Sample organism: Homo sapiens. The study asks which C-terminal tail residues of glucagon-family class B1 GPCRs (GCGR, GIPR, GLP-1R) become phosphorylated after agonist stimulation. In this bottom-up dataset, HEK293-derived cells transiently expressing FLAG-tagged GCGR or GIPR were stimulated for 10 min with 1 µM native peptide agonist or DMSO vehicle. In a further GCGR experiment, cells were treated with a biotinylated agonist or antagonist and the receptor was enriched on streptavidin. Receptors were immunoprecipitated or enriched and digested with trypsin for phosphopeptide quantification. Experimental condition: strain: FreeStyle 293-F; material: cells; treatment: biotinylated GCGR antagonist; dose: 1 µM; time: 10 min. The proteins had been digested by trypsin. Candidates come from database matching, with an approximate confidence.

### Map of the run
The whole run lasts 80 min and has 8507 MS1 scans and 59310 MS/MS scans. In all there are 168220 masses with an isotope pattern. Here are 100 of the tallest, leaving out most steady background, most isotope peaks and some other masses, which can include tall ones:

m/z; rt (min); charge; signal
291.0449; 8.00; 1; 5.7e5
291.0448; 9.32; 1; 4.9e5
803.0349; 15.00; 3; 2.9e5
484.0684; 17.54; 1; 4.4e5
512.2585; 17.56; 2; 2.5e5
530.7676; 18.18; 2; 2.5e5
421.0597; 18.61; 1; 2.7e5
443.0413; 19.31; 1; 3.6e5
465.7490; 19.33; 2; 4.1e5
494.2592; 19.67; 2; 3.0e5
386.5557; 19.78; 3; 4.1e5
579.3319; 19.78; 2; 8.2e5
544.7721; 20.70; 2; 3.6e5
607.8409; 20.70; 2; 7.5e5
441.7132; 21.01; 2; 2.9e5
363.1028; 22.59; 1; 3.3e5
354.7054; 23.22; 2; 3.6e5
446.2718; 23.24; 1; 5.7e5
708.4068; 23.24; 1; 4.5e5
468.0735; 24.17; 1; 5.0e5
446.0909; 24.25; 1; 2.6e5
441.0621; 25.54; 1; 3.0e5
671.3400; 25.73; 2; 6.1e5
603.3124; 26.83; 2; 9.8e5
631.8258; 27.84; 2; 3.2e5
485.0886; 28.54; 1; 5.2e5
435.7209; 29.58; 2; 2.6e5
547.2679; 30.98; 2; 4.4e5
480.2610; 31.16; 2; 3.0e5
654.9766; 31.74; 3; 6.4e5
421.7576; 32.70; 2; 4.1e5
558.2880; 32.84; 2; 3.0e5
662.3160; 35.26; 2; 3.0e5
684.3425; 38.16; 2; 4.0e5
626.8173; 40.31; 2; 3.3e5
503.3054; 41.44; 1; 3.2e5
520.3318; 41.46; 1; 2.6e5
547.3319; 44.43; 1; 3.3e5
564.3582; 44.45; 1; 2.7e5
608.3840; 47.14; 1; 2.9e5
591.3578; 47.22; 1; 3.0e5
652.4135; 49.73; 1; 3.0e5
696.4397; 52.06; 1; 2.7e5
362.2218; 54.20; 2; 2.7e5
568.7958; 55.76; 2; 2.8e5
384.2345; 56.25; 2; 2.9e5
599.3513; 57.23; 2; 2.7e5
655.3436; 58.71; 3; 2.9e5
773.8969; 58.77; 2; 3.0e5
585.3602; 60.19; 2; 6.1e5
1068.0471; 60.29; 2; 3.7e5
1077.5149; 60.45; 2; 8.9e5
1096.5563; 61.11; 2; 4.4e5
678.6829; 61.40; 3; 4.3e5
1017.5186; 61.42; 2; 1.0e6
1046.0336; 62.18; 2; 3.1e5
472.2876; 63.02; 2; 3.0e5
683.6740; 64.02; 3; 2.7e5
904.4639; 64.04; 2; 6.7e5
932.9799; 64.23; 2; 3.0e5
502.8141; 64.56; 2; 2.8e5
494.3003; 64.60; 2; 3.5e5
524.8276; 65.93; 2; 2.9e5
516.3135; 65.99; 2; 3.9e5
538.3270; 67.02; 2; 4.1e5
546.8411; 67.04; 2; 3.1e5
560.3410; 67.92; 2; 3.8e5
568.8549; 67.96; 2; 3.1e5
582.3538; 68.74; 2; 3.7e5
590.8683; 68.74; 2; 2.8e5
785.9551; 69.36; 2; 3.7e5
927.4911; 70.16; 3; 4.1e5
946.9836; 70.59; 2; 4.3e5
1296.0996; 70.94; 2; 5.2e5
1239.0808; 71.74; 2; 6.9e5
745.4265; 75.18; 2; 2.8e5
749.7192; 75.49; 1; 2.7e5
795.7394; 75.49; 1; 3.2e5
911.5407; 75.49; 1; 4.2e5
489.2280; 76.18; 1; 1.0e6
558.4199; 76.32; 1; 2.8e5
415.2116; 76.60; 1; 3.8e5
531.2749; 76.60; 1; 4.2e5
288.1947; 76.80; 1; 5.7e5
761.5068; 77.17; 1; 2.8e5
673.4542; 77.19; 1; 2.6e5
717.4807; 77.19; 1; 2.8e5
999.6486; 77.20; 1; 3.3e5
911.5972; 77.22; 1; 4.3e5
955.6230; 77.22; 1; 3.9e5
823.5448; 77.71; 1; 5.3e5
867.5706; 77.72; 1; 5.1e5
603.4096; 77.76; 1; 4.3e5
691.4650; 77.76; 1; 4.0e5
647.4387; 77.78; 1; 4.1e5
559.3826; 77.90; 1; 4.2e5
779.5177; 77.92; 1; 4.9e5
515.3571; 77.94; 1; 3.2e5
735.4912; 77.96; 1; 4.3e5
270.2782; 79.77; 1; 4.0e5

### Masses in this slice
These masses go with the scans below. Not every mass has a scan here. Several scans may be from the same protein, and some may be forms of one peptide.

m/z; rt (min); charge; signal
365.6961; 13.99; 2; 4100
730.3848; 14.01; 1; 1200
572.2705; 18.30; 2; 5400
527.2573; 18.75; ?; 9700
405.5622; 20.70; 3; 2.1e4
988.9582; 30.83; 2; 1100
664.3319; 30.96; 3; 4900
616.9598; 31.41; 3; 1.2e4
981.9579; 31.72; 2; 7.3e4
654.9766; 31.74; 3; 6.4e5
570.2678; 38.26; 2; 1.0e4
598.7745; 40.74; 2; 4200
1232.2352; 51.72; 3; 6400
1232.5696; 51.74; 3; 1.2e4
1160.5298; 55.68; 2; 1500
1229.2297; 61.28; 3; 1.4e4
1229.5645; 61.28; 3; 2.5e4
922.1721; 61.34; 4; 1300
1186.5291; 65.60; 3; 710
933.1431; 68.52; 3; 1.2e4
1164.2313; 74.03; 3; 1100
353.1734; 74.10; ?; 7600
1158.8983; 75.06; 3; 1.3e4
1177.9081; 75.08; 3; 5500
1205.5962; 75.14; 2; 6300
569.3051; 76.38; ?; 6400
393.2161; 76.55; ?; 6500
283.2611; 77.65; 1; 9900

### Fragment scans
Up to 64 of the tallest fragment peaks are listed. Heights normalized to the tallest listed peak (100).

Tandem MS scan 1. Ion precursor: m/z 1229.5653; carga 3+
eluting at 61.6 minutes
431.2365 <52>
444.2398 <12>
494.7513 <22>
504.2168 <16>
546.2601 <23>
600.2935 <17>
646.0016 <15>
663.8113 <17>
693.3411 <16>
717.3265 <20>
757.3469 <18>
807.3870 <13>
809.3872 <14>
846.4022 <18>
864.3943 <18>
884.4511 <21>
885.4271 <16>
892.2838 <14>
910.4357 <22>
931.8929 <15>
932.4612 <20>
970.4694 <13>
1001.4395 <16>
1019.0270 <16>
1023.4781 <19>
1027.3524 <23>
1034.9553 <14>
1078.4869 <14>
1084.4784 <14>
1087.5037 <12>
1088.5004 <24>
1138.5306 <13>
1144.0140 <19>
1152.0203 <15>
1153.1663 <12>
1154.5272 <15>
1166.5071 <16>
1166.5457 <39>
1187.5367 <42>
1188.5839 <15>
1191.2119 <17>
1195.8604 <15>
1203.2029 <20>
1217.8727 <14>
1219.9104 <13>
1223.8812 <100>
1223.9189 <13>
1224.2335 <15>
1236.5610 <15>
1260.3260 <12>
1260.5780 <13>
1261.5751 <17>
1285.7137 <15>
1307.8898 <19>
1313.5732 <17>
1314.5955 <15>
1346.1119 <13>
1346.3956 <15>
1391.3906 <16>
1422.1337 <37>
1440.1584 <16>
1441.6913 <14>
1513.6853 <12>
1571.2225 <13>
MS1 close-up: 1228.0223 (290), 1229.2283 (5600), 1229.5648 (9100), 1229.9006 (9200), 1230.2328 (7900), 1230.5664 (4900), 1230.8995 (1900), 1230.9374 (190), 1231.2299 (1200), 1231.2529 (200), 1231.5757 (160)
Candidates:
  KPGAGDTAFPGTGGFSATFDYQQAFGNSTGGFDGQAR selected as M+1: unlikely, 35%
  KPGAGDTAFPGTGGFSATFDYQQ[Deamidated]AFGNSTGGFDGQAR: unlikely, 25%
  KPGAGDTAFPGTGGFSATFDYQQAFGN[Deamidated]STGGFDGQAR: unlikely, 5%
From: RNA-binding protein 14 (RBM14, Q96PK6), if the peptide is right
Assigned peaks for the leading candidate: {"y4+": 431.2365, "y5+": 546.2601, "b21++": 1023.4781, "y13+": 1313.5732, "b29++": 1440.1584, "y6+": 693.3411, "y12+": 1166.5071, "y23++": 1236.5610, "b22-H2O++": 1078.4869, "b27++": 1346.1119, "y8+": 807.3870, "b25++": 1260.5780, "b22++": 1087.5037}

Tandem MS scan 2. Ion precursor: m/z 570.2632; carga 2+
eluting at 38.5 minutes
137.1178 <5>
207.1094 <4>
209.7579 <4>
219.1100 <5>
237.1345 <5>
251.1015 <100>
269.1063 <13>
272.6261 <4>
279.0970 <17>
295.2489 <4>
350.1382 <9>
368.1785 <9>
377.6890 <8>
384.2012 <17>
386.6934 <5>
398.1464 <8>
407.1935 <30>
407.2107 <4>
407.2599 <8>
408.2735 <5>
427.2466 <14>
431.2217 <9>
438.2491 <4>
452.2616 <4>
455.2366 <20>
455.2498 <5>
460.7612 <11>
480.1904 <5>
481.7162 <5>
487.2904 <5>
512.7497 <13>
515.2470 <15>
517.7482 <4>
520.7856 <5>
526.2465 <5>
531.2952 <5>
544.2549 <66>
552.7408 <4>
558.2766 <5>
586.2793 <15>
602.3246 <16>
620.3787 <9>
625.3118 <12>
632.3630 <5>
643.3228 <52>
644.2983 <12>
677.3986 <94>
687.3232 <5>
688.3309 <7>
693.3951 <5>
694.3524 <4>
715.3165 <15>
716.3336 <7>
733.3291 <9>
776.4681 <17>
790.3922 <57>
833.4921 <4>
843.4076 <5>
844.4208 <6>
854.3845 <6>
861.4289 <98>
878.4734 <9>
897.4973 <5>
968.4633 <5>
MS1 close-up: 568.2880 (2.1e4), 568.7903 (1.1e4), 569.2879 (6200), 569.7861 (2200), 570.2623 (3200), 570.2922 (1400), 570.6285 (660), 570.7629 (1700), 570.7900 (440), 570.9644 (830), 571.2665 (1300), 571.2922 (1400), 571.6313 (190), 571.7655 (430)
Candidates:
  DYAFVHMEK: confident, 99%
From: RNA-binding protein 14 (RBM14, Q96PK6)
Assigned peaks: {"a2+": 251.1015, "y7+": 861.4289, "y4+": 544.2549, "y6+": 790.3922, "y5+": 643.3228, "y3+": 407.1935, "int AFVH": 455.2366, "b2+": 279.0970, "int FVH": 384.2012, "int FVHM": 515.2470, "b6-H2O+": 715.3165, "y8++": 512.7497, "int HM": 269.1063, "y5-H2O+": 625.3118, "b3+": 350.1382, "y7++": 431.2217, "b6+": 733.3291, "int HME": 398.1464, "int VH": 237.1345, "y7-H2O+": 843.4076, "y6-H2O++": 386.6934, "y4-H2O+": 526.2465}

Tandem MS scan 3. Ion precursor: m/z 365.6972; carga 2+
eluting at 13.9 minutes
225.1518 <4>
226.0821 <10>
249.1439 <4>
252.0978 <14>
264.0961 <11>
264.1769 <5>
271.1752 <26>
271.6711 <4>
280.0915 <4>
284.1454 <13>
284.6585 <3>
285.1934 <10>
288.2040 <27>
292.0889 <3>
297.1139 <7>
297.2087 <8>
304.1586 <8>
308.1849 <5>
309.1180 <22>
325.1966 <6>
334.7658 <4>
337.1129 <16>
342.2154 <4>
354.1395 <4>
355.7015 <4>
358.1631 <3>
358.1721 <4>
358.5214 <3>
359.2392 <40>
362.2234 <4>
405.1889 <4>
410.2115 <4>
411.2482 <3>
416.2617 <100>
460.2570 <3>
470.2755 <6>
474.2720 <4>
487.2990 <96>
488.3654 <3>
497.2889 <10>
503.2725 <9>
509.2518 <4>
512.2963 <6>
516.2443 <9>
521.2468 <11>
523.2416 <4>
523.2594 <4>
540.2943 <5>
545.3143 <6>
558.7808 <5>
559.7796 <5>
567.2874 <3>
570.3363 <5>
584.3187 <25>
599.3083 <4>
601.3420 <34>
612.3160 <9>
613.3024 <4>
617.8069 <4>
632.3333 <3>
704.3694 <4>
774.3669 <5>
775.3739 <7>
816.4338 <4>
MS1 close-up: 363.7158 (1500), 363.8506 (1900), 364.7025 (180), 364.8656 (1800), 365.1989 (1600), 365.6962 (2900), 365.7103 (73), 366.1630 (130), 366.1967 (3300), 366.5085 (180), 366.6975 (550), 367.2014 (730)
Candidates:
  ENAGALR: confident, 99%
From: RNA-binding protein 14 (RBM14, Q96PK6)
Assigned peaks: {"y4+": 416.2617, "y5+": 487.2990, "y3+": 359.2392, "y6+": 601.3420, "y2+": 288.2040, "y2-NH3+": 271.1752, "y6-NH3+": 584.3187, "b2-H2O+": 226.0821, "y5-NH3+": 470.2755, "y3-NH3+": 342.2154, "b4-H2O+": 354.1395}

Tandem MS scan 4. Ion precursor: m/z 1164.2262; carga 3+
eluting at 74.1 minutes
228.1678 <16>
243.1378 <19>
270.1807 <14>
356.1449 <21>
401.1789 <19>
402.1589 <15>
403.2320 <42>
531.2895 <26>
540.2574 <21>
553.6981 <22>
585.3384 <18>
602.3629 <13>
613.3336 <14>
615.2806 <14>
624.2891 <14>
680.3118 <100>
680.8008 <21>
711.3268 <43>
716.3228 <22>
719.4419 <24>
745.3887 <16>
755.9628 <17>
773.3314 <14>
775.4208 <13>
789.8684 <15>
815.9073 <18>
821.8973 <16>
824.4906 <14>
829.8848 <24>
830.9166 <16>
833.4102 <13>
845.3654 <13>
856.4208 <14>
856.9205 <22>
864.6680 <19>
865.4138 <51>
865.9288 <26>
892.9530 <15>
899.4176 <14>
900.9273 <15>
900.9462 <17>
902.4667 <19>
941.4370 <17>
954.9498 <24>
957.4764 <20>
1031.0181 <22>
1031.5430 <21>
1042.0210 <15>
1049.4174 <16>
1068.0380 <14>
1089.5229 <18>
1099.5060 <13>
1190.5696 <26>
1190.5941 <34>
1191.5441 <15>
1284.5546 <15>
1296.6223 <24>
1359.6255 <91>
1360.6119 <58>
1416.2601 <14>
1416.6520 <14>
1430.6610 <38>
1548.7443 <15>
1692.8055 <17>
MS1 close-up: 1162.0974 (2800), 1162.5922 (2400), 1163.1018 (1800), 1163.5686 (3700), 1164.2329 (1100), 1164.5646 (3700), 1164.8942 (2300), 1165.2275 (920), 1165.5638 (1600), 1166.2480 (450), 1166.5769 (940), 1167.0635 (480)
Candidates:
  IFVGNVDGADTTPEELAALFAPYGTVMSC[Carbamidomethyl]AVM[Oxidation]K: probable, 90%
From: RNA-binding protein 14 (RBM14, Q96PK6)
Assigned peaks: {"y12++": 680.3118, "y12+": 1359.6255, "y6+": 711.3268, "y13+": 1430.6610, "b5+": 531.2895, "b12+": 1190.5696, "int PEE": 356.1449, "b11+": 1089.5229, "y8+": 941.4370, "b7+": 745.3887, "b6-NH3+": 613.3336, "y5+": 624.2891, "b14+": 1416.6520, "b9-NH3+": 856.4208, "y10+": 1099.5060}

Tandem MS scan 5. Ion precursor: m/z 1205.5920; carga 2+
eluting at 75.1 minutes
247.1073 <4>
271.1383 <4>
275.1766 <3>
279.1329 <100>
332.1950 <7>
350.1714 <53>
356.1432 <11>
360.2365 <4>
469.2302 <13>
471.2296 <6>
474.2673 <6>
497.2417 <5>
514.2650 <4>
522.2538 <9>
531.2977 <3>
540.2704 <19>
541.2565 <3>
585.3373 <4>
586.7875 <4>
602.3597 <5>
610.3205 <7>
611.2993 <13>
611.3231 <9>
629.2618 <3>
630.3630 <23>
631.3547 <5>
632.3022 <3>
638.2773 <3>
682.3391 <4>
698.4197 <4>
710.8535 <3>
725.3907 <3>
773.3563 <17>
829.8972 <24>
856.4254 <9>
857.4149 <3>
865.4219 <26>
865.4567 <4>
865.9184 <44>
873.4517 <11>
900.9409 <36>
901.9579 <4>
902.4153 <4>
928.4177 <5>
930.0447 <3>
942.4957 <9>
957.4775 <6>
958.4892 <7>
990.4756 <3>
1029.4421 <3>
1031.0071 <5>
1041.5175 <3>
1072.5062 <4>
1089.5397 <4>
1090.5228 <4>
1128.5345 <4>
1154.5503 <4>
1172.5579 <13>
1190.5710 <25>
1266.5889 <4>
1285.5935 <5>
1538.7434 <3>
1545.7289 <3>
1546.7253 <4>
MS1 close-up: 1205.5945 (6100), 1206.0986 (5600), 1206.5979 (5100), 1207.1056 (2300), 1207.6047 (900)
Against scan 4, this peptide measures about 1080.49 Da lighter. Recurring here: scan 4's b5+, b11+ and b12+. Moved by the same mass: that scan's y12+ to 279.1329 (y2+ here), y13+ to 350.1714 (y3+ here).
Candidates:
  IFVGNVDGADTTPEELAALFAPY: probable, 90%
From: RNA-binding protein 14 (RBM14, Q96PK6)
Assigned peaks: {"y2+": 279.1329, "y3+": 350.1714, "b12+": 1190.5710, "b6+": 630.3630, "int PEELA": 540.2704, "int PEEL": 469.2302, "b12-H2O+": 1172.5579, "b9+": 873.4517, "b9-NH3+": 856.4254, "y5+": 610.3205, "y4+": 497.2417, "b11-NH3+": 1072.5062, "b15+ 13C": 1546.7253, "b11+": 1089.5397, "b5-NH3+": 514.2650, "b5+": 531.2977, "b15+": 1545.7289}

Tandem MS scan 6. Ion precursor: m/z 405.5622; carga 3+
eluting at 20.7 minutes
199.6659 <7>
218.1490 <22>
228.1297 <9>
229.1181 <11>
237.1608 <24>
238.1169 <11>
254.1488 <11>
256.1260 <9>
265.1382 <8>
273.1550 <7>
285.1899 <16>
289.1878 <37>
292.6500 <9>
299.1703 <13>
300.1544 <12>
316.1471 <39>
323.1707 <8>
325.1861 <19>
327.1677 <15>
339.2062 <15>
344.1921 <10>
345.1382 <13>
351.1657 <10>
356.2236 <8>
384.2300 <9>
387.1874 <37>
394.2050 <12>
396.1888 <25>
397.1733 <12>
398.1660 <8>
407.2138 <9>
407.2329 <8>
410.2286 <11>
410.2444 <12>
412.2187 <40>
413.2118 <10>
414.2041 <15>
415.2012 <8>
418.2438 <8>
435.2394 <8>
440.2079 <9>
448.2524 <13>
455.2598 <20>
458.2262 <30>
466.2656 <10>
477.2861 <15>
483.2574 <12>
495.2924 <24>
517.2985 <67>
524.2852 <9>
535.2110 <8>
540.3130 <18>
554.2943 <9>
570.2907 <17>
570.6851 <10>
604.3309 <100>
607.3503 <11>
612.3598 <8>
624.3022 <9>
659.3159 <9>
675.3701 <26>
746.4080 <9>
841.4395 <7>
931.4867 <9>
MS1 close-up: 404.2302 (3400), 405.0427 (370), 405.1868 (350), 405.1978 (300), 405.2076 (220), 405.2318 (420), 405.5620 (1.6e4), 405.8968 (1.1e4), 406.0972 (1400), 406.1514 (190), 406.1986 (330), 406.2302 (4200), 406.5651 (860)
Candidates:
  [Carbamidomethyl]-VKPSAASIDAAK: likely, 65%
From: Streptavidin (P22629, Streptomyces avidinii), a common contaminant, if the peptide is right
Assigned peaks: {"y6+": 604.3309, "y5+": 517.2985, "y3+": 289.1878, "y4-NH3+": 387.1874, "y7+": 675.3701, "y2+": 218.1490, "b5+": 540.3130, "b2+": 285.1899, "int PSAA": 327.1677, "int IDA": 300.1544, "y8+": 746.4080}

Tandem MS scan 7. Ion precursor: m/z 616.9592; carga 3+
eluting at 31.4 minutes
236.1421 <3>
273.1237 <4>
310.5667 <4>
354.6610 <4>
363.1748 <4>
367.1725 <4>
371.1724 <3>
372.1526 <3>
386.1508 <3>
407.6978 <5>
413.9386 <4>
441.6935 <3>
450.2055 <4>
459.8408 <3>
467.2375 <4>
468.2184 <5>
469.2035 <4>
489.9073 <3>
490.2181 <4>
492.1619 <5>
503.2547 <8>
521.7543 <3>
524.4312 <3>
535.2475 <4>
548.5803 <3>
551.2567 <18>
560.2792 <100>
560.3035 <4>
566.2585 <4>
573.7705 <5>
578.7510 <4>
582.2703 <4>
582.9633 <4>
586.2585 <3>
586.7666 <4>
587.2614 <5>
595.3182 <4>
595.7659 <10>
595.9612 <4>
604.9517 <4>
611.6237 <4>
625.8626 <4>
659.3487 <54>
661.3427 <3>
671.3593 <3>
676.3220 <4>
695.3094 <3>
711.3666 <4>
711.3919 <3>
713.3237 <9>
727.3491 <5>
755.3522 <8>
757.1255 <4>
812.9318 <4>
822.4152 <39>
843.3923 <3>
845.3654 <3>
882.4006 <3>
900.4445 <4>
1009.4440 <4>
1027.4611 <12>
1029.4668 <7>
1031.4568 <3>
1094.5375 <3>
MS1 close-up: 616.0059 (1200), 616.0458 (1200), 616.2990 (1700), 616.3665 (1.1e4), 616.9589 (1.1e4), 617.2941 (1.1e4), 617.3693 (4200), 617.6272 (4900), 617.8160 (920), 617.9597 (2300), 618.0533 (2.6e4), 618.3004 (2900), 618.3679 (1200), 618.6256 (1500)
Candidates:
  AHSATTWSGQYVGGAEAR: probable, 90%
From: Streptavidin (P22629, Streptomyces avidinii), a common contaminant
Assigned peaks: {"y6+": 560.2792, "y7+": 659.3487, "y8+": 822.4152, "b6-H2O+": 551.2567, "b10+": 1027.4611, "b11++": 595.7659, "y5+": 503.2547, "b7+": 755.3522, "b5+": 468.2184, "a7+": 727.3491, "b10-H2O+": 1009.4440, "b4+": 367.1725, "b9++": 450.2055, "b11-H2O++": 586.7666}

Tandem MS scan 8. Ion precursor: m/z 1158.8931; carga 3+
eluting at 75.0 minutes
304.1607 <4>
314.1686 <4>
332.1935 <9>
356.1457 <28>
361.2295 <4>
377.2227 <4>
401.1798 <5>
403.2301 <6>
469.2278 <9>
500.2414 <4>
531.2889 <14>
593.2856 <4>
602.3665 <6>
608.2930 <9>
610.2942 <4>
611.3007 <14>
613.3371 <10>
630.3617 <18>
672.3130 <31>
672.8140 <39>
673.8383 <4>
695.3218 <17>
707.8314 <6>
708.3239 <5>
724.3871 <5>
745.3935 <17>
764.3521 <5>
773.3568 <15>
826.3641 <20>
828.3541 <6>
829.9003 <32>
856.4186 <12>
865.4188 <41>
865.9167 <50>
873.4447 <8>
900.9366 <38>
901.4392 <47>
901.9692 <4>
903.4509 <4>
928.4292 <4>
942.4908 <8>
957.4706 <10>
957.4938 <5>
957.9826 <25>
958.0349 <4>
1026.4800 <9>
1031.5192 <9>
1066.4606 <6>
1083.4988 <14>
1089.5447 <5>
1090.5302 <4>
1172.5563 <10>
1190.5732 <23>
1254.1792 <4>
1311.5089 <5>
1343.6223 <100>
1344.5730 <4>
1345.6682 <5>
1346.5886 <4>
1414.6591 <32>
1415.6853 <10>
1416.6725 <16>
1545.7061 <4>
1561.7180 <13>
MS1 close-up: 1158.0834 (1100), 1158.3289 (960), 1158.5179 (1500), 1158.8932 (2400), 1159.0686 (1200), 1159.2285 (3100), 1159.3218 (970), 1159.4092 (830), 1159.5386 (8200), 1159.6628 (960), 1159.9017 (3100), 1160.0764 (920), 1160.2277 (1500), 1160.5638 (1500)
Relative to scan 4, the neutral mass is about 16.00 Da lighter. The peaks in common include scan 4's b5+, b7+, b12+ and b14+. Shifted by that mass, divided by the ion's charge: scan 4's y5+ to 608.2930, y6+ to 695.3218, y10+ to 1083.4988, y12+ to 1343.6223, y12++ to 672.3130.
Candidates:
  IFVGNVDGADTTPEELAALFAPYGTVMSC[Carbamidomethyl]AVMK: confident, 99%
From: RNA-binding protein 14 (RBM14, Q96PK6)
Assigned peaks: {"y12+": 1343.6223, "y12++ 13C": 672.8140, "y13+": 1414.6591, "y12++": 672.3130, "int PEE": 356.1457, "b12+": 1190.5732, "y7+": 826.3641, "b6+": 630.3617, "b7+": 745.3935, "y6+": 695.3218, "b14+": 1416.6725, "int PEELAA": 611.3007, "b5+": 531.2889, "y10+": 1083.4988, "y14+": 1561.7180, "b9-NH3+": 856.4186, "b6-NH3+": 613.3371, "b12-H2O+": 1172.5563, "y5+": 608.2930, "y9+": 1026.4800, "int PEEL": 469.2278, "b9+": 873.4447, "y10-NH3+": 1066.4606, "a6+": 602.3665, "y13++": 707.8314, "y3+": 377.2227, "b15+": 1545.7061}

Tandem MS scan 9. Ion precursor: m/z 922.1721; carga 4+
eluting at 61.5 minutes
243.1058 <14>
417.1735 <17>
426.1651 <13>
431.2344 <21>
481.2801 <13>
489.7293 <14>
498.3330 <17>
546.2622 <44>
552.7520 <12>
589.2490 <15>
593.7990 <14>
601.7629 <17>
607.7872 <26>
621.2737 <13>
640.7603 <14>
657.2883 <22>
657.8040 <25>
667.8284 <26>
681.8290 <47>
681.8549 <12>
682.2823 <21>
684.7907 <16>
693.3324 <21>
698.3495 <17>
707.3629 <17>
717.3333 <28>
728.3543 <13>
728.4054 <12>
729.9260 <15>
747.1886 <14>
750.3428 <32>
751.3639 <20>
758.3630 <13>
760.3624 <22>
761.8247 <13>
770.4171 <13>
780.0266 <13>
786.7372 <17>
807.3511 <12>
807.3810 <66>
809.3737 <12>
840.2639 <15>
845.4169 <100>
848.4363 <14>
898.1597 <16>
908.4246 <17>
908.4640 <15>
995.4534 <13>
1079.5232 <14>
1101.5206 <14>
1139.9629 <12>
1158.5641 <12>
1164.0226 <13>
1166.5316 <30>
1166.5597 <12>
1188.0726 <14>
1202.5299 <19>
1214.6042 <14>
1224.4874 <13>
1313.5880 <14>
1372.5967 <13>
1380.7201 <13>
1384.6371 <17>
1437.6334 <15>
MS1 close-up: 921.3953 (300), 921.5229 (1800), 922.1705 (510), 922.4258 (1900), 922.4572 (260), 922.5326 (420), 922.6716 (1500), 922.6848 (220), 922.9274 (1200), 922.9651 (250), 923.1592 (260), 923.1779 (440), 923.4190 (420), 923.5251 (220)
Candidates:
  KPGAGDTAFPGTGGFSATFDYQQAFGNSTGGFDGQAR: probable, 90%
From: RNA-binding protein 14 (RBM14, Q96PK6)
Assigned peaks: {"b9+": 845.4169, "y8+": 807.3810, "y5+": 546.2622, "y7+": 750.3428, "y12+": 1166.5316, "b14++": 607.7872, "y13++": 657.2883, "b17++": 760.3624, "y6+": 693.3324, "y4+": 431.2344, "b17-H2O++": 751.3639, "b8+": 698.3495, "y9+": 908.4246, "y14+": 1384.6371, "b14+": 1214.6042, "y13+": 1313.5880, "y27++": 1372.5967, "int FDY": 426.1651, "y10+": 995.4534}

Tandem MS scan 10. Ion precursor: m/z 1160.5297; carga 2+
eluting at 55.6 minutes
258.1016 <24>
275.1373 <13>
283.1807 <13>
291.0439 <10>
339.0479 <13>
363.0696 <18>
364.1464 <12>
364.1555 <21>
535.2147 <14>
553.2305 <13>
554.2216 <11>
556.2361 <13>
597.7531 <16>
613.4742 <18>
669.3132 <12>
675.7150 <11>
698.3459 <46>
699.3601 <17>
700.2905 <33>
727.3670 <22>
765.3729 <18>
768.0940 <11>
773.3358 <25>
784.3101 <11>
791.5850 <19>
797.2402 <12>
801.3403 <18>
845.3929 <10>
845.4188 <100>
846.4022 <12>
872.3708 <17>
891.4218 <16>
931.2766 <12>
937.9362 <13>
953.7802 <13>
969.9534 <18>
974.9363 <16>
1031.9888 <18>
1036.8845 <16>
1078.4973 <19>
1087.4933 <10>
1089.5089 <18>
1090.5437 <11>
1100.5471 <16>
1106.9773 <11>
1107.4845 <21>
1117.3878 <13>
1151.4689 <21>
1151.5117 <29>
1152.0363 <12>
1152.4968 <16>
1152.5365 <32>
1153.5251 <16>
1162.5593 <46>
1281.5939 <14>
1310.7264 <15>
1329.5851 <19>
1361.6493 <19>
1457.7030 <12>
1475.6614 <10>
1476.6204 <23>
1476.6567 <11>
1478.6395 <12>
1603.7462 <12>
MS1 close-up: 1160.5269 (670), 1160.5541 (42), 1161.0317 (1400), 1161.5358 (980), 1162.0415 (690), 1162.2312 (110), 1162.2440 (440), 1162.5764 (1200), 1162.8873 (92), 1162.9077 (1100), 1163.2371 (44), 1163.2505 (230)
Candidates:
  KPGAGDTAFPGTGGFSATFDYQQ: confident, 99%
From: RNA-binding protein 14 (RBM14, Q96PK6)
Assigned peaks: {"b9+": 845.4188, "b8+": 698.3459, "y5+": 700.2905, "precursor-NH3++ 13C": 1152.5365, "precursor-H2O++": 1151.5117, "b22-H2O++": 1078.4973, "b15+": 1361.6493, "y6+": 801.3403, "y7+": 872.3708, "b12+": 1100.5471, "y4-H2O+": 535.2147, "y2+": 275.1373, "b3+": 283.1807, "y4+": 553.2305, "precursor-NH3++": 1152.0363, "b18-NH3+": 1603.7462, "y6-NH3+": 784.3101, "y14+ 13C": 1476.6567, "b22++": 1087.4933, "y14+": 1475.6614}

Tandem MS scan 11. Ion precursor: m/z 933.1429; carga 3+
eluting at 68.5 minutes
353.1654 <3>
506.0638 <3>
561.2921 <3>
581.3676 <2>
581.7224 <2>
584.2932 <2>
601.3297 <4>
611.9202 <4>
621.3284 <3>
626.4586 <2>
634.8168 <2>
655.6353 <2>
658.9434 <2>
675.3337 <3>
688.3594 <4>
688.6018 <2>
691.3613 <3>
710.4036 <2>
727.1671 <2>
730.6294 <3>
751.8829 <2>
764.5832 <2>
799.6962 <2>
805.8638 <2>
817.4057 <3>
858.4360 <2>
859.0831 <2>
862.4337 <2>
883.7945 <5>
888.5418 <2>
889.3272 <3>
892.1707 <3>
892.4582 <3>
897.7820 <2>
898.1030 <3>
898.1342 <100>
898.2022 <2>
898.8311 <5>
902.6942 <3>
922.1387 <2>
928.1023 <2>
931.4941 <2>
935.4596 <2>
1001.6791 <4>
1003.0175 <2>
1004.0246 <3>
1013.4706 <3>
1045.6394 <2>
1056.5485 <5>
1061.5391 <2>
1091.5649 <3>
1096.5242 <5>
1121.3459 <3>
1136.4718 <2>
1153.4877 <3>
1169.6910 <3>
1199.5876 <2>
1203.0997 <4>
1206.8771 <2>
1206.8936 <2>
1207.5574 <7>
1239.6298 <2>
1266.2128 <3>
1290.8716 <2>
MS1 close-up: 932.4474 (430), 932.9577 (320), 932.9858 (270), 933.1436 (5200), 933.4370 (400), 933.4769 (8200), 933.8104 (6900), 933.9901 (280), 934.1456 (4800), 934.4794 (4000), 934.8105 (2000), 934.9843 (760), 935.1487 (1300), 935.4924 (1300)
Candidates: unidentified

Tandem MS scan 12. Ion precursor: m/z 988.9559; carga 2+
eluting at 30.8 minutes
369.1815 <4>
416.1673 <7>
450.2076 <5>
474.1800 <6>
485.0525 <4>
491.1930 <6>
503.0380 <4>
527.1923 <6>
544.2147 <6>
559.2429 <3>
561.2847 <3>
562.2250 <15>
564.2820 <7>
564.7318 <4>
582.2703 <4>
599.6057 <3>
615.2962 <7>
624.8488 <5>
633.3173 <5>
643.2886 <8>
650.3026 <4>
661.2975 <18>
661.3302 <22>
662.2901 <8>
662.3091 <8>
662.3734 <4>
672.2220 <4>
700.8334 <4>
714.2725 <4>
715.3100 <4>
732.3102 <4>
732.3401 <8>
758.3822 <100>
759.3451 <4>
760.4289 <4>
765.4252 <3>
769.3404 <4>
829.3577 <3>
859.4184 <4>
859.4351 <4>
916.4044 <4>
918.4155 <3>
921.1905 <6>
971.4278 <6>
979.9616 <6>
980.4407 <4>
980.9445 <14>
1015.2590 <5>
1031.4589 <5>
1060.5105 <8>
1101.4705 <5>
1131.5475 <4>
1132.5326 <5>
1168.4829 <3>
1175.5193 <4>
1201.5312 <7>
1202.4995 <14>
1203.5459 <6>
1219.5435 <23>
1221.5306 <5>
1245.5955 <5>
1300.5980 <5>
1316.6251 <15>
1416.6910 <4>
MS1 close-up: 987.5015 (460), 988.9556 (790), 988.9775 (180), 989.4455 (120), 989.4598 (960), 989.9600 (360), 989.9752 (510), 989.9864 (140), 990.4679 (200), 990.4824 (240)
Candidates:
  SMSQGAVANANSTPPPYER: confident, 99%
From: RNA-binding protein 14 (RBM14, Q96PK6)
Assigned peaks: {"y6+": 758.3822, "b13+": 1219.5435, "y5+": 661.3302, "b7+": 661.2975, "y12+": 1316.6251, "b6+": 562.2250, "b13-NH3+": 1202.4995, "y9+": 1060.5105, "b8+": 732.3401, "b7-H2O+": 643.2886, "b4-H2O+": 416.1673, "y4+": 564.2820, "b13-H2O+": 1201.5312, "precursor-H2O++": 979.9616, "b6-H2O+": 544.2147, "b5+": 491.1930, "b11+": 1031.4589, "b12-NH3+": 1101.4705, "y11+": 1245.5955, "y7+": 859.4351, "y10+": 1131.5475, "precursor-NH3++": 980.4407, "y12-NH3++": 650.3026, "b8-NH3+": 715.3100, "b9-NH3+": 829.3577}

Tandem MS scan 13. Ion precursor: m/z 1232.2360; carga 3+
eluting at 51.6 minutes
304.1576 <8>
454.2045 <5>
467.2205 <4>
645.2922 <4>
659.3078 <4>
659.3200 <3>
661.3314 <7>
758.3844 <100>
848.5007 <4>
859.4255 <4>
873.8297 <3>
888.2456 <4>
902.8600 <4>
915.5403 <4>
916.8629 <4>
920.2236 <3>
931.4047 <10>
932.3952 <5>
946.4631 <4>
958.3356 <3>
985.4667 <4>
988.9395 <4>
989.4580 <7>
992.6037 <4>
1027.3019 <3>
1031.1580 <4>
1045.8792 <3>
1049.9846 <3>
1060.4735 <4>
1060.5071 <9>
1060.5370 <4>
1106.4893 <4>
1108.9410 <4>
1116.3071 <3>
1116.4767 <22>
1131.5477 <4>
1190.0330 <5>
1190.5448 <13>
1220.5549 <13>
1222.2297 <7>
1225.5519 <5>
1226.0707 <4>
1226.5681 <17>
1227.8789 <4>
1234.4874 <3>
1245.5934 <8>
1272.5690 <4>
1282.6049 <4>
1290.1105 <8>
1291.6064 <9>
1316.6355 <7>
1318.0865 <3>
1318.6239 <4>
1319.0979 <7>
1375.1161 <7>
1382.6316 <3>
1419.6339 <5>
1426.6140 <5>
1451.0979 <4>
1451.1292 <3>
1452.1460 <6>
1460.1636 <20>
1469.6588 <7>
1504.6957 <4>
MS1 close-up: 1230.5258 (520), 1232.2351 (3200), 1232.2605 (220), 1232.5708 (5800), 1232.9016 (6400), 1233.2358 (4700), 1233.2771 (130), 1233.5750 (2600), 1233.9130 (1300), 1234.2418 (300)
Against scan 12, the neutral mass is about 1717.79 Da heavier. Shared peaks include scan 12's y5+, y6+, y7+, y9+, y10+, y11+ and y12+.
Candidates:
  GQPGNAYDGAGQPSAAYLSMSQGAVANANSTPPPYER: probable, 90%
From: RNA-binding protein 14 (RBM14, Q96PK6)
Assigned peaks: {"y6+": 758.3844, "b12+": 1116.4767, "precursor-NH3+++": 1226.5681, "b10+": 931.4047, "y9+": 1060.5071, "y11+": 1245.5934, "y2+": 304.1576, "y25++": 1290.1105, "y5+": 661.3314, "y12+": 1316.6355, "b5+": 454.2045, "y8+": 946.4631, "y3+": 467.2205, "y7+": 859.4255, "y10+": 1131.5477, "y27++": 1382.6316}

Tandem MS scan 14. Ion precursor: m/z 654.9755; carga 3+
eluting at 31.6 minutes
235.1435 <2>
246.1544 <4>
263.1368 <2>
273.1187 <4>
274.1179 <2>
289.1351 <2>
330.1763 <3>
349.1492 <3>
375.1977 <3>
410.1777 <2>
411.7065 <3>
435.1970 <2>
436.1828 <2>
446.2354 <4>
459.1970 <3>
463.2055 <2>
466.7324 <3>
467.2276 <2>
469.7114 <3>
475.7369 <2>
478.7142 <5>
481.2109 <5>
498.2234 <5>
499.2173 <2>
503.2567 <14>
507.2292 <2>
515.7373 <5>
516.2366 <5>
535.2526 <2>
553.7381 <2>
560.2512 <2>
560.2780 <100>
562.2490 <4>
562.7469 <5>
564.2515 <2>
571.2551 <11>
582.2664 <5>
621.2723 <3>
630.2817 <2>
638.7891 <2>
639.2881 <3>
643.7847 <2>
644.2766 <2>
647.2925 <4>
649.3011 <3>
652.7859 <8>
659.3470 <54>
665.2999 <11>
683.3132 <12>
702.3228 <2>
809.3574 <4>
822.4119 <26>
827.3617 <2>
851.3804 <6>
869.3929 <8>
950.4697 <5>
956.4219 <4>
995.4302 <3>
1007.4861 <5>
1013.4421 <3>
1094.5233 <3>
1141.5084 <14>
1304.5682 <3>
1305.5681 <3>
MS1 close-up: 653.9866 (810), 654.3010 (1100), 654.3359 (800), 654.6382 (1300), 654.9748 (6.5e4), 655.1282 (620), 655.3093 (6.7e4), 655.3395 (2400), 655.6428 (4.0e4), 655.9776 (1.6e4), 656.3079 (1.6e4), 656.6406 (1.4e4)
Against scan 7, the neutral mass is about 114.05 Da heavier. Shared peaks include that scan's y5+, y6+, y7+ and y8+. Shifted by that mass, divided by the ion's charge: scan 7's b4+ to 481.2109 (b5+ here), b5+ to 582.2664 (b6+ here), b7+ to 869.3929 (b8+ here), b9++ to 507.2292 (b10++ here), b10+ to 1141.5084 (b11+ here).
Candidates:
  NAHSATTWSGQYVGGAEAR: confident, 99%
From: Streptavidin (P22629, Streptomyces avidinii), a common contaminant
Assigned peaks: {"y6+": 560.2780, "y7+": 659.3470, "y8+": 822.4119, "b11+": 1141.5084, "y5+": 503.2567, "b7+": 683.3132, "b7-H2O+": 665.2999, "b11++": 571.2551, "b8+": 869.3929, "b12++": 652.7859, "b8-H2O+": 851.3804, "b9++": 478.7142, "b5+": 481.2109, "y10+": 1007.4861, "b10-H2O++": 498.2234, "y9+": 950.4697, "b11-NH3++": 562.7469, "b6+": 582.2664, "b9+": 956.4219, "b11-H2O++": 562.2490, "y4+": 446.2354, "y2+": 246.1544, "int SGQ": 273.1187, "b10-H2O+": 995.4302, "b12+ 13C": 1305.5681, "b12+": 1304.5682, "int GQY": 349.1492, "y11+": 1094.5233, "b10+": 1013.4421, "int WSGQ": 459.1970, "y8++": 411.7065, "y7++": 330.1763, "b9-H2O++": 469.7114, "y9-H2O++": 466.7324, "y3+": 375.1977, "precursor-NH3+++": 649.3011, "b8++": 435.1970, "b12-H2O++": 643.7847, "int SGQY": 436.1828, "y9++": 475.7369, "b13++": 702.3228, "b5-H2O+": 463.2055, "b6-H2O+": 564.2515, "b10++": 507.2292, "y9-NH3++": 467.2276, "b12-NH3++": 644.2766, "int YV-CO": 235.1435, "b4+": 410.1777, "int WS": 274.1179, "int YV": 263.1368}

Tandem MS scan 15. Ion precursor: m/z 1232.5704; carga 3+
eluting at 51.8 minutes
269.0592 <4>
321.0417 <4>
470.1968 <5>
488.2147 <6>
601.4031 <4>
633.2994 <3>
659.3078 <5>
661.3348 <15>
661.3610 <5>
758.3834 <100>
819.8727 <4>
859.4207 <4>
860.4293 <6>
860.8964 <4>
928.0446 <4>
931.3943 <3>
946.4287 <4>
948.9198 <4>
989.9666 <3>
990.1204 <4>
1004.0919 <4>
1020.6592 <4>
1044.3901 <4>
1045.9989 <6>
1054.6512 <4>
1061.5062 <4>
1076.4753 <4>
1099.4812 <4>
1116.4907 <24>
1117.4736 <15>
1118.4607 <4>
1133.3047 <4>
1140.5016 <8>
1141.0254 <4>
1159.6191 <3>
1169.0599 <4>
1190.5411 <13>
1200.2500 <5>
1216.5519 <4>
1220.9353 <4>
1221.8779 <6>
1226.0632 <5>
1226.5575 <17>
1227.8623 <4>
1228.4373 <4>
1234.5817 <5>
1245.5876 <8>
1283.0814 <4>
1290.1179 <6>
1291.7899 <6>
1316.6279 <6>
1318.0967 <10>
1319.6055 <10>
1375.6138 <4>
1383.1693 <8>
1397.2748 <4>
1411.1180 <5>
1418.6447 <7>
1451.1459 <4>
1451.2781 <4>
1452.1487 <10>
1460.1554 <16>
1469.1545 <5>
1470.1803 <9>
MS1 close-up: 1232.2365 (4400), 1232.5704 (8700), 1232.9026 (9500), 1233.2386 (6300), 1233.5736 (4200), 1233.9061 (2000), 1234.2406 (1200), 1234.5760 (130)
Candidates:
  GQPGNAYDGAGQPSAAYLSMSQGAVANANSTPPPYER selected as M+1: possible, 60%
From: RNA-binding protein 14 (RBM14, Q96PK6), if the peptide is right
Assigned peaks: {"y6+": 758.3834, "b12+": 1116.4907, "precursor-NH3+++": 1226.5575, "y5+": 661.3348, "y11+": 1245.5876, "y7+ 13C": 860.4293, "y12+": 1316.6279, "y25++": 1290.1179, "y7+": 859.4207, "b10+": 931.3943}

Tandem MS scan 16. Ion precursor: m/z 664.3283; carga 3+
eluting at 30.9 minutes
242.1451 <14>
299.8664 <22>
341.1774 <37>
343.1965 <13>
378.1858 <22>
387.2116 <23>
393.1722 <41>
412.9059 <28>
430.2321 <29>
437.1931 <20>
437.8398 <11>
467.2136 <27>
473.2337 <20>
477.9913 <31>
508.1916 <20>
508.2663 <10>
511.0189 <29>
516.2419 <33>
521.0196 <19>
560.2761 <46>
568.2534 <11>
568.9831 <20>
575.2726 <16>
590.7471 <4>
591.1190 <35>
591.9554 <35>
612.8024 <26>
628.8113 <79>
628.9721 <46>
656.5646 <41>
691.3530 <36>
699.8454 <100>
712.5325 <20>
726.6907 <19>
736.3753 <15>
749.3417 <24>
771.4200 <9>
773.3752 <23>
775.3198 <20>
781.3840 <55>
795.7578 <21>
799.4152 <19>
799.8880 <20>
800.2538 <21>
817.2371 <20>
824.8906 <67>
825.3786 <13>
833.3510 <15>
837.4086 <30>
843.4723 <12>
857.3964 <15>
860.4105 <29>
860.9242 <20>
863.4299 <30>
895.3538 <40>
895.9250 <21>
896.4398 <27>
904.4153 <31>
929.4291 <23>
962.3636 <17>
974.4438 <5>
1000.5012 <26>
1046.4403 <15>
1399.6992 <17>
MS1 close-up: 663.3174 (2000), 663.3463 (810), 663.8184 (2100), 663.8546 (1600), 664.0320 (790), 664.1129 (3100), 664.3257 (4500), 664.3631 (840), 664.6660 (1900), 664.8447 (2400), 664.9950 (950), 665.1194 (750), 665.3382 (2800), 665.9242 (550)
Candidates:
  SLAASYAAQQHPQAAASYR: probable, 90%
From: RNA-binding protein 14 (RBM14, Q96PK6)
Assigned peaks: {"y13++": 699.8454, "y11++": 628.8113, "y15++": 824.8906, "y14++": 781.3840, "b9+": 863.4299, "b5+": 430.2321, "y16++": 860.4105, "y9+": 1000.5012, "y17++": 895.9250, "b6-H2O+": 575.2726, "b4+": 343.1965, "b10-NH3+": 974.4438}

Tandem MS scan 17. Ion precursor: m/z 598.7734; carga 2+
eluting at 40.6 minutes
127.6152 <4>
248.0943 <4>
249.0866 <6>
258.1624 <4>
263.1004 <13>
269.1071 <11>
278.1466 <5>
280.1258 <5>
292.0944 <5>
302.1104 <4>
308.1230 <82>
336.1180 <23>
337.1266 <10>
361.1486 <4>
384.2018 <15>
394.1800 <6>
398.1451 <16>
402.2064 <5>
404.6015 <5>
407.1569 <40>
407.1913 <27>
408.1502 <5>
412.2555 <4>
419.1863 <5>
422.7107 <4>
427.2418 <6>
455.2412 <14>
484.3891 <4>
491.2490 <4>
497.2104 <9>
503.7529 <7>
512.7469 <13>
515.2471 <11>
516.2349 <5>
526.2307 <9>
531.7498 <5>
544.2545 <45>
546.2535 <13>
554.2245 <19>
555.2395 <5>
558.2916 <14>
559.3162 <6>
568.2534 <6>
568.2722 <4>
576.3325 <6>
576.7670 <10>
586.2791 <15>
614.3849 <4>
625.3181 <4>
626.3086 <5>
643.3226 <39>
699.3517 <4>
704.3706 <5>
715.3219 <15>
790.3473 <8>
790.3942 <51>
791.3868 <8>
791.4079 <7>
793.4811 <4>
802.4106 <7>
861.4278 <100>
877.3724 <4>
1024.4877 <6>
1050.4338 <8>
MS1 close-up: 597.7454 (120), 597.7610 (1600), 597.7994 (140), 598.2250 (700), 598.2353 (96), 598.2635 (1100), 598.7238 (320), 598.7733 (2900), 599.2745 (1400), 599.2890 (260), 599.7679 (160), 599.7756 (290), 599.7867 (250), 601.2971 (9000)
Compared with scan 2, this peptide measures about 57.02 Da heavier. Shared peaks include scan 2's y3+, y4+, y5+, y6+, y7+ and y8++. Moved by the same mass: that scan's b2+ to 336.1180, b3+ to 407.1569, b6+ to 790.3473.
Candidates:
  [Carbamidomethyl]-DYAFVHMEK: probable, 85%
From: RNA-binding protein 14 (RBM14, Q96PK6)
Assigned peaks: {"y7+": 861.4278, "a2+": 308.1230, "y6+": 790.3942, "y4+": 544.2545, "b3+": 407.1569, "y5+": 643.3226, "y3+": 407.1913, "b2+": 336.1180, "b4+": 554.2245, "int FVH": 384.2018, "int AFVH": 455.2412, "y8++": 512.7469, "int HM": 269.1071, "a4+": 526.2307, "b8+": 1050.4338, "b6+": 790.3473, "y8+": 1024.4877, "y7-NH3++": 422.7107, "y5-H2O+": 625.3181}

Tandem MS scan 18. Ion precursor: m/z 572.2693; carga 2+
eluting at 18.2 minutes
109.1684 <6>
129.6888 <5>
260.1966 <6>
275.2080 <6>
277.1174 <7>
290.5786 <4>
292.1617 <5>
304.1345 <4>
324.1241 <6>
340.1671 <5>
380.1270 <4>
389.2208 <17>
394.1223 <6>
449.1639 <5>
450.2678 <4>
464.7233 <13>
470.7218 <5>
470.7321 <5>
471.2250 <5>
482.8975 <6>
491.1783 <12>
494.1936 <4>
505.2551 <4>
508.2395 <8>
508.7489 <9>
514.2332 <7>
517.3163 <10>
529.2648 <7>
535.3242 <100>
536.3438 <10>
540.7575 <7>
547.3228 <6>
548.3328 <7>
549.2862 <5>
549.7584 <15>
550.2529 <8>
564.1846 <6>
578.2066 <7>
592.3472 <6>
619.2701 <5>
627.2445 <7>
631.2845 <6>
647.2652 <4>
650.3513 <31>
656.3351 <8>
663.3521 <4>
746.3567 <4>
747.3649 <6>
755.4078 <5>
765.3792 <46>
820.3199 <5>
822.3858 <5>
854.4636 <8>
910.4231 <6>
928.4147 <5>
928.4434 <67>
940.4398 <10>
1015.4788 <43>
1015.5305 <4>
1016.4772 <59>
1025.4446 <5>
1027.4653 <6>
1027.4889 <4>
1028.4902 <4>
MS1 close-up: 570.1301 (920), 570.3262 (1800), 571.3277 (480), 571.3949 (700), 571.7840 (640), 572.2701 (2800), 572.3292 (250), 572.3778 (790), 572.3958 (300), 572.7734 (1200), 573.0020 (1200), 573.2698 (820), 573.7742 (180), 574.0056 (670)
Candidates: no peptide assigned

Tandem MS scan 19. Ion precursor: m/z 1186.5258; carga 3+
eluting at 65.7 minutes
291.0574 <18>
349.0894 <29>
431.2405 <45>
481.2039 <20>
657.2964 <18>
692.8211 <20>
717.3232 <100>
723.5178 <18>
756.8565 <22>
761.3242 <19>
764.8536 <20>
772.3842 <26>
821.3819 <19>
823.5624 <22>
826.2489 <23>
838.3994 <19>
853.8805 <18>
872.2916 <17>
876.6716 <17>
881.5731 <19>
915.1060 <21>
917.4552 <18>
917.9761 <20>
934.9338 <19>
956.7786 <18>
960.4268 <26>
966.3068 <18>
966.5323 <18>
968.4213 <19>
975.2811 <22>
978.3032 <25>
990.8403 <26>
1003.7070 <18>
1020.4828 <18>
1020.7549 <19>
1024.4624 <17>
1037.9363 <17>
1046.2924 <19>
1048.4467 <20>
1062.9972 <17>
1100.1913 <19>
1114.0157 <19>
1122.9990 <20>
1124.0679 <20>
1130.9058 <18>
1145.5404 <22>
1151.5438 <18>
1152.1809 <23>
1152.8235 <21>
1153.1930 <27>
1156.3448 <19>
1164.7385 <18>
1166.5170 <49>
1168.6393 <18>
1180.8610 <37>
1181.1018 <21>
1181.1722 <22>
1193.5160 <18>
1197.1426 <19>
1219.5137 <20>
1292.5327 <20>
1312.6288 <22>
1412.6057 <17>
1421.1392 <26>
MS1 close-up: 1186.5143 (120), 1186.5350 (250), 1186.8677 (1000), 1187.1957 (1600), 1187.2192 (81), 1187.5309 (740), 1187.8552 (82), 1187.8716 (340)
Against scan 9, this peptide measures about 128.10 Da lighter. The peaks in common include scan 9's y4+, y12+ and y13++. Moved by the same mass: that scan's b9+ to 717.3232 (b8+ here).
Candidates:
  PGAGDTAFPGTGGFSATFDYQQAFGNSTGGFDGQAR: possible, 60%
From: RNA-binding protein 14 (RBM14, Q96PK6), if the peptide is right
Assigned peaks: {"b8+": 717.3232, "y12+": 1166.5170, "y4+": 431.2405, "precursor-NH3+++": 1180.8610, "y28++": 1421.1392, "y15++": 756.8565, "y14++": 692.8211, "b6-H2O+": 481.2039, "y13++": 657.2964, "y19-H2O++": 1024.4624, "y28-NH3++": 1412.6057}

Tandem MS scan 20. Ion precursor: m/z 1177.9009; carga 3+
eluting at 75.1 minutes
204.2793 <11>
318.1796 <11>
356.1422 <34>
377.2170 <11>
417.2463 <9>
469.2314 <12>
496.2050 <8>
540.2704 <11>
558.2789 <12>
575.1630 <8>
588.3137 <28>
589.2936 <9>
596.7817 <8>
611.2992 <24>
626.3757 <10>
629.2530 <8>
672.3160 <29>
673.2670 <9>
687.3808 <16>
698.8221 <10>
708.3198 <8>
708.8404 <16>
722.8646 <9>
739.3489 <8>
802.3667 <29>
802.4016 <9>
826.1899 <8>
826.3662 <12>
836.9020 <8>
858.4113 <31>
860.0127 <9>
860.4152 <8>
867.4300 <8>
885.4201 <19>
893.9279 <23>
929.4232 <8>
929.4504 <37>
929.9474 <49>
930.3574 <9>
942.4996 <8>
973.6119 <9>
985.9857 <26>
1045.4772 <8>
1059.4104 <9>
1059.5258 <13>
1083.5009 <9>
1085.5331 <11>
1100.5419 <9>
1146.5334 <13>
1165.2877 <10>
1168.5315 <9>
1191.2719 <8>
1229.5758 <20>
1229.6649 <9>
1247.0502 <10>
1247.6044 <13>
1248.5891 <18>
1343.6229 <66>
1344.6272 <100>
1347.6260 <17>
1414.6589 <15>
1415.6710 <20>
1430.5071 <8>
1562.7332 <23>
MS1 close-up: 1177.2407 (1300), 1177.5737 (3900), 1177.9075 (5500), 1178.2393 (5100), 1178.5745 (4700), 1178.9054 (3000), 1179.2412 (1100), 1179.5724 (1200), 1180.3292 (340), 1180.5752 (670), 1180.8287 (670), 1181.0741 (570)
Candidates:
  [Carbamidomethyl]-IFVGNVDGADTTPEELAALFAPYGTVMSC[Carbamidomethyl]AVMK: possible, 40%
From: RNA-binding protein 14 (RBM14, Q96PK6), if the peptide is right
Assigned peaks: {"b13+": 1344.6272, "y12+": 1343.6229, "int PEE": 356.1422, "y12++": 672.3160, "b5+": 588.3137, "int PEELAA": 611.2992, "b12-H2O+": 1229.5758, "y13+ 13C": 1415.6710, "b6+": 687.3808, "y13+": 1414.6589, "b11+": 1146.5334, "b12+": 1247.6044, "y7+": 826.3662, "int PEEL": 469.2314, "b2+": 318.1796, "y3+": 377.2170, "y20-H2O++": 1085.5331, "y13-H2O++": 698.8221, "b7+": 802.4016, "y10+": 1083.5009, "b3+": 417.2463, "b10+": 1045.4772}

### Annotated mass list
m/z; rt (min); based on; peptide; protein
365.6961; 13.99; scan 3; ENAGALR; RBM14
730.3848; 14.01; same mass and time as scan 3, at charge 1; ENAGALR; RBM14
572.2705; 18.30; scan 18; unknown; -
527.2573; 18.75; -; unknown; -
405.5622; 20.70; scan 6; [Carbamidomethyl]-VKPSAASIDAAK (uncertain); Streptavidin (P22629) of Streptomyces avidinii, a contaminant, if the peptide is right
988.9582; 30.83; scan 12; SMSQGAVANANSTPPPYER; RBM14
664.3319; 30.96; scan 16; SLAASYAAQQHPQAAASYR; RBM14
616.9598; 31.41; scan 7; AHSATTWSGQYVGGAEAR; Streptavidin (P22629) of Streptomyces avidinii, a contaminant
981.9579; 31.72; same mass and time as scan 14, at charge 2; NAHSATTWSGQYVGGAEAR; Streptavidin (P22629) of Streptomyces avidinii, a contaminant
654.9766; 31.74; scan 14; NAHSATTWSGQYVGGAEAR; Streptavidin (P22629) of Streptomyces avidinii, a contaminant
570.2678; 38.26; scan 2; DYAFVHMEK; RBM14
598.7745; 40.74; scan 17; [Carbamidomethyl]-DYAFVHMEK; RBM14
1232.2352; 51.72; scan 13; GQPGNAYDGAGQPSAAYLSMSQGAVANANSTPPPYER; RBM14
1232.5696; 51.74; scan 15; GQPGNAYDGAGQPSAAYLSMSQGAVANANSTPPPYER selected as M+1 (uncertain); RBM14, if the peptide is right
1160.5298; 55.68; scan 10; KPGAGDTAFPGTGGFSATFDYQQ; RBM14
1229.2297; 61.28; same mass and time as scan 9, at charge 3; KPGAGDTAFPGTGGFSATFDYQQAFGNSTGGFDGQAR; RBM14
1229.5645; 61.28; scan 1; KPGAGDTAFPGTGGFSATFDYQQAFGNSTGGFDGQAR selected as M+1 (only a guess); RBM14, if the peptide is right
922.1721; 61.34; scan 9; KPGAGDTAFPGTGGFSATFDYQQAFGNSTGGFDGQAR; RBM14
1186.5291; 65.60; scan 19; PGAGDTAFPGTGGFSATFDYQQAFGNSTGGFDGQAR (uncertain); RBM14, if the peptide is right
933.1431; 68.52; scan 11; unknown; -
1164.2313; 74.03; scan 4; IFVGNVDGADTTPEELAALFAPYGTVMSC[Carbamidomethyl]AVM[Oxidation]K; RBM14
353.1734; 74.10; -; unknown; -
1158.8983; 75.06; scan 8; IFVGNVDGADTTPEELAALFAPYGTVMSC[Carbamidomethyl]AVMK; RBM14
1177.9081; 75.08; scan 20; [Carbamidomethyl]-IFVGNVDGADTTPEELAALFAPYGTVMSC[Carbamidomethyl]AVMK (only a guess); RBM14, if the peptide is right
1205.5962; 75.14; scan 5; IFVGNVDGADTTPEELAALFAPY; RBM14
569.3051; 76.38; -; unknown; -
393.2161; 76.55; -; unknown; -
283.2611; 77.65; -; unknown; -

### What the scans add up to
- Scans 2, 3, 4, 5, 8, 9, 10, 12, 13, 16 and 17: 9 peptides of RNA-binding protein 14 (RBM14, Q96PK6). These scans cover residues 3-35, 44-50, 113-121, 167-203 and 523-578 of its 669 residues. Scans 1, 15, 19 and 20 may belong here too.
- Scans 7 and 14: 2 peptides of Streptavidin (P22629, Streptomyces avidinii), a common contaminant. These scans cover residues 109-127 of its 183 residues. Scan 6 may belong here too.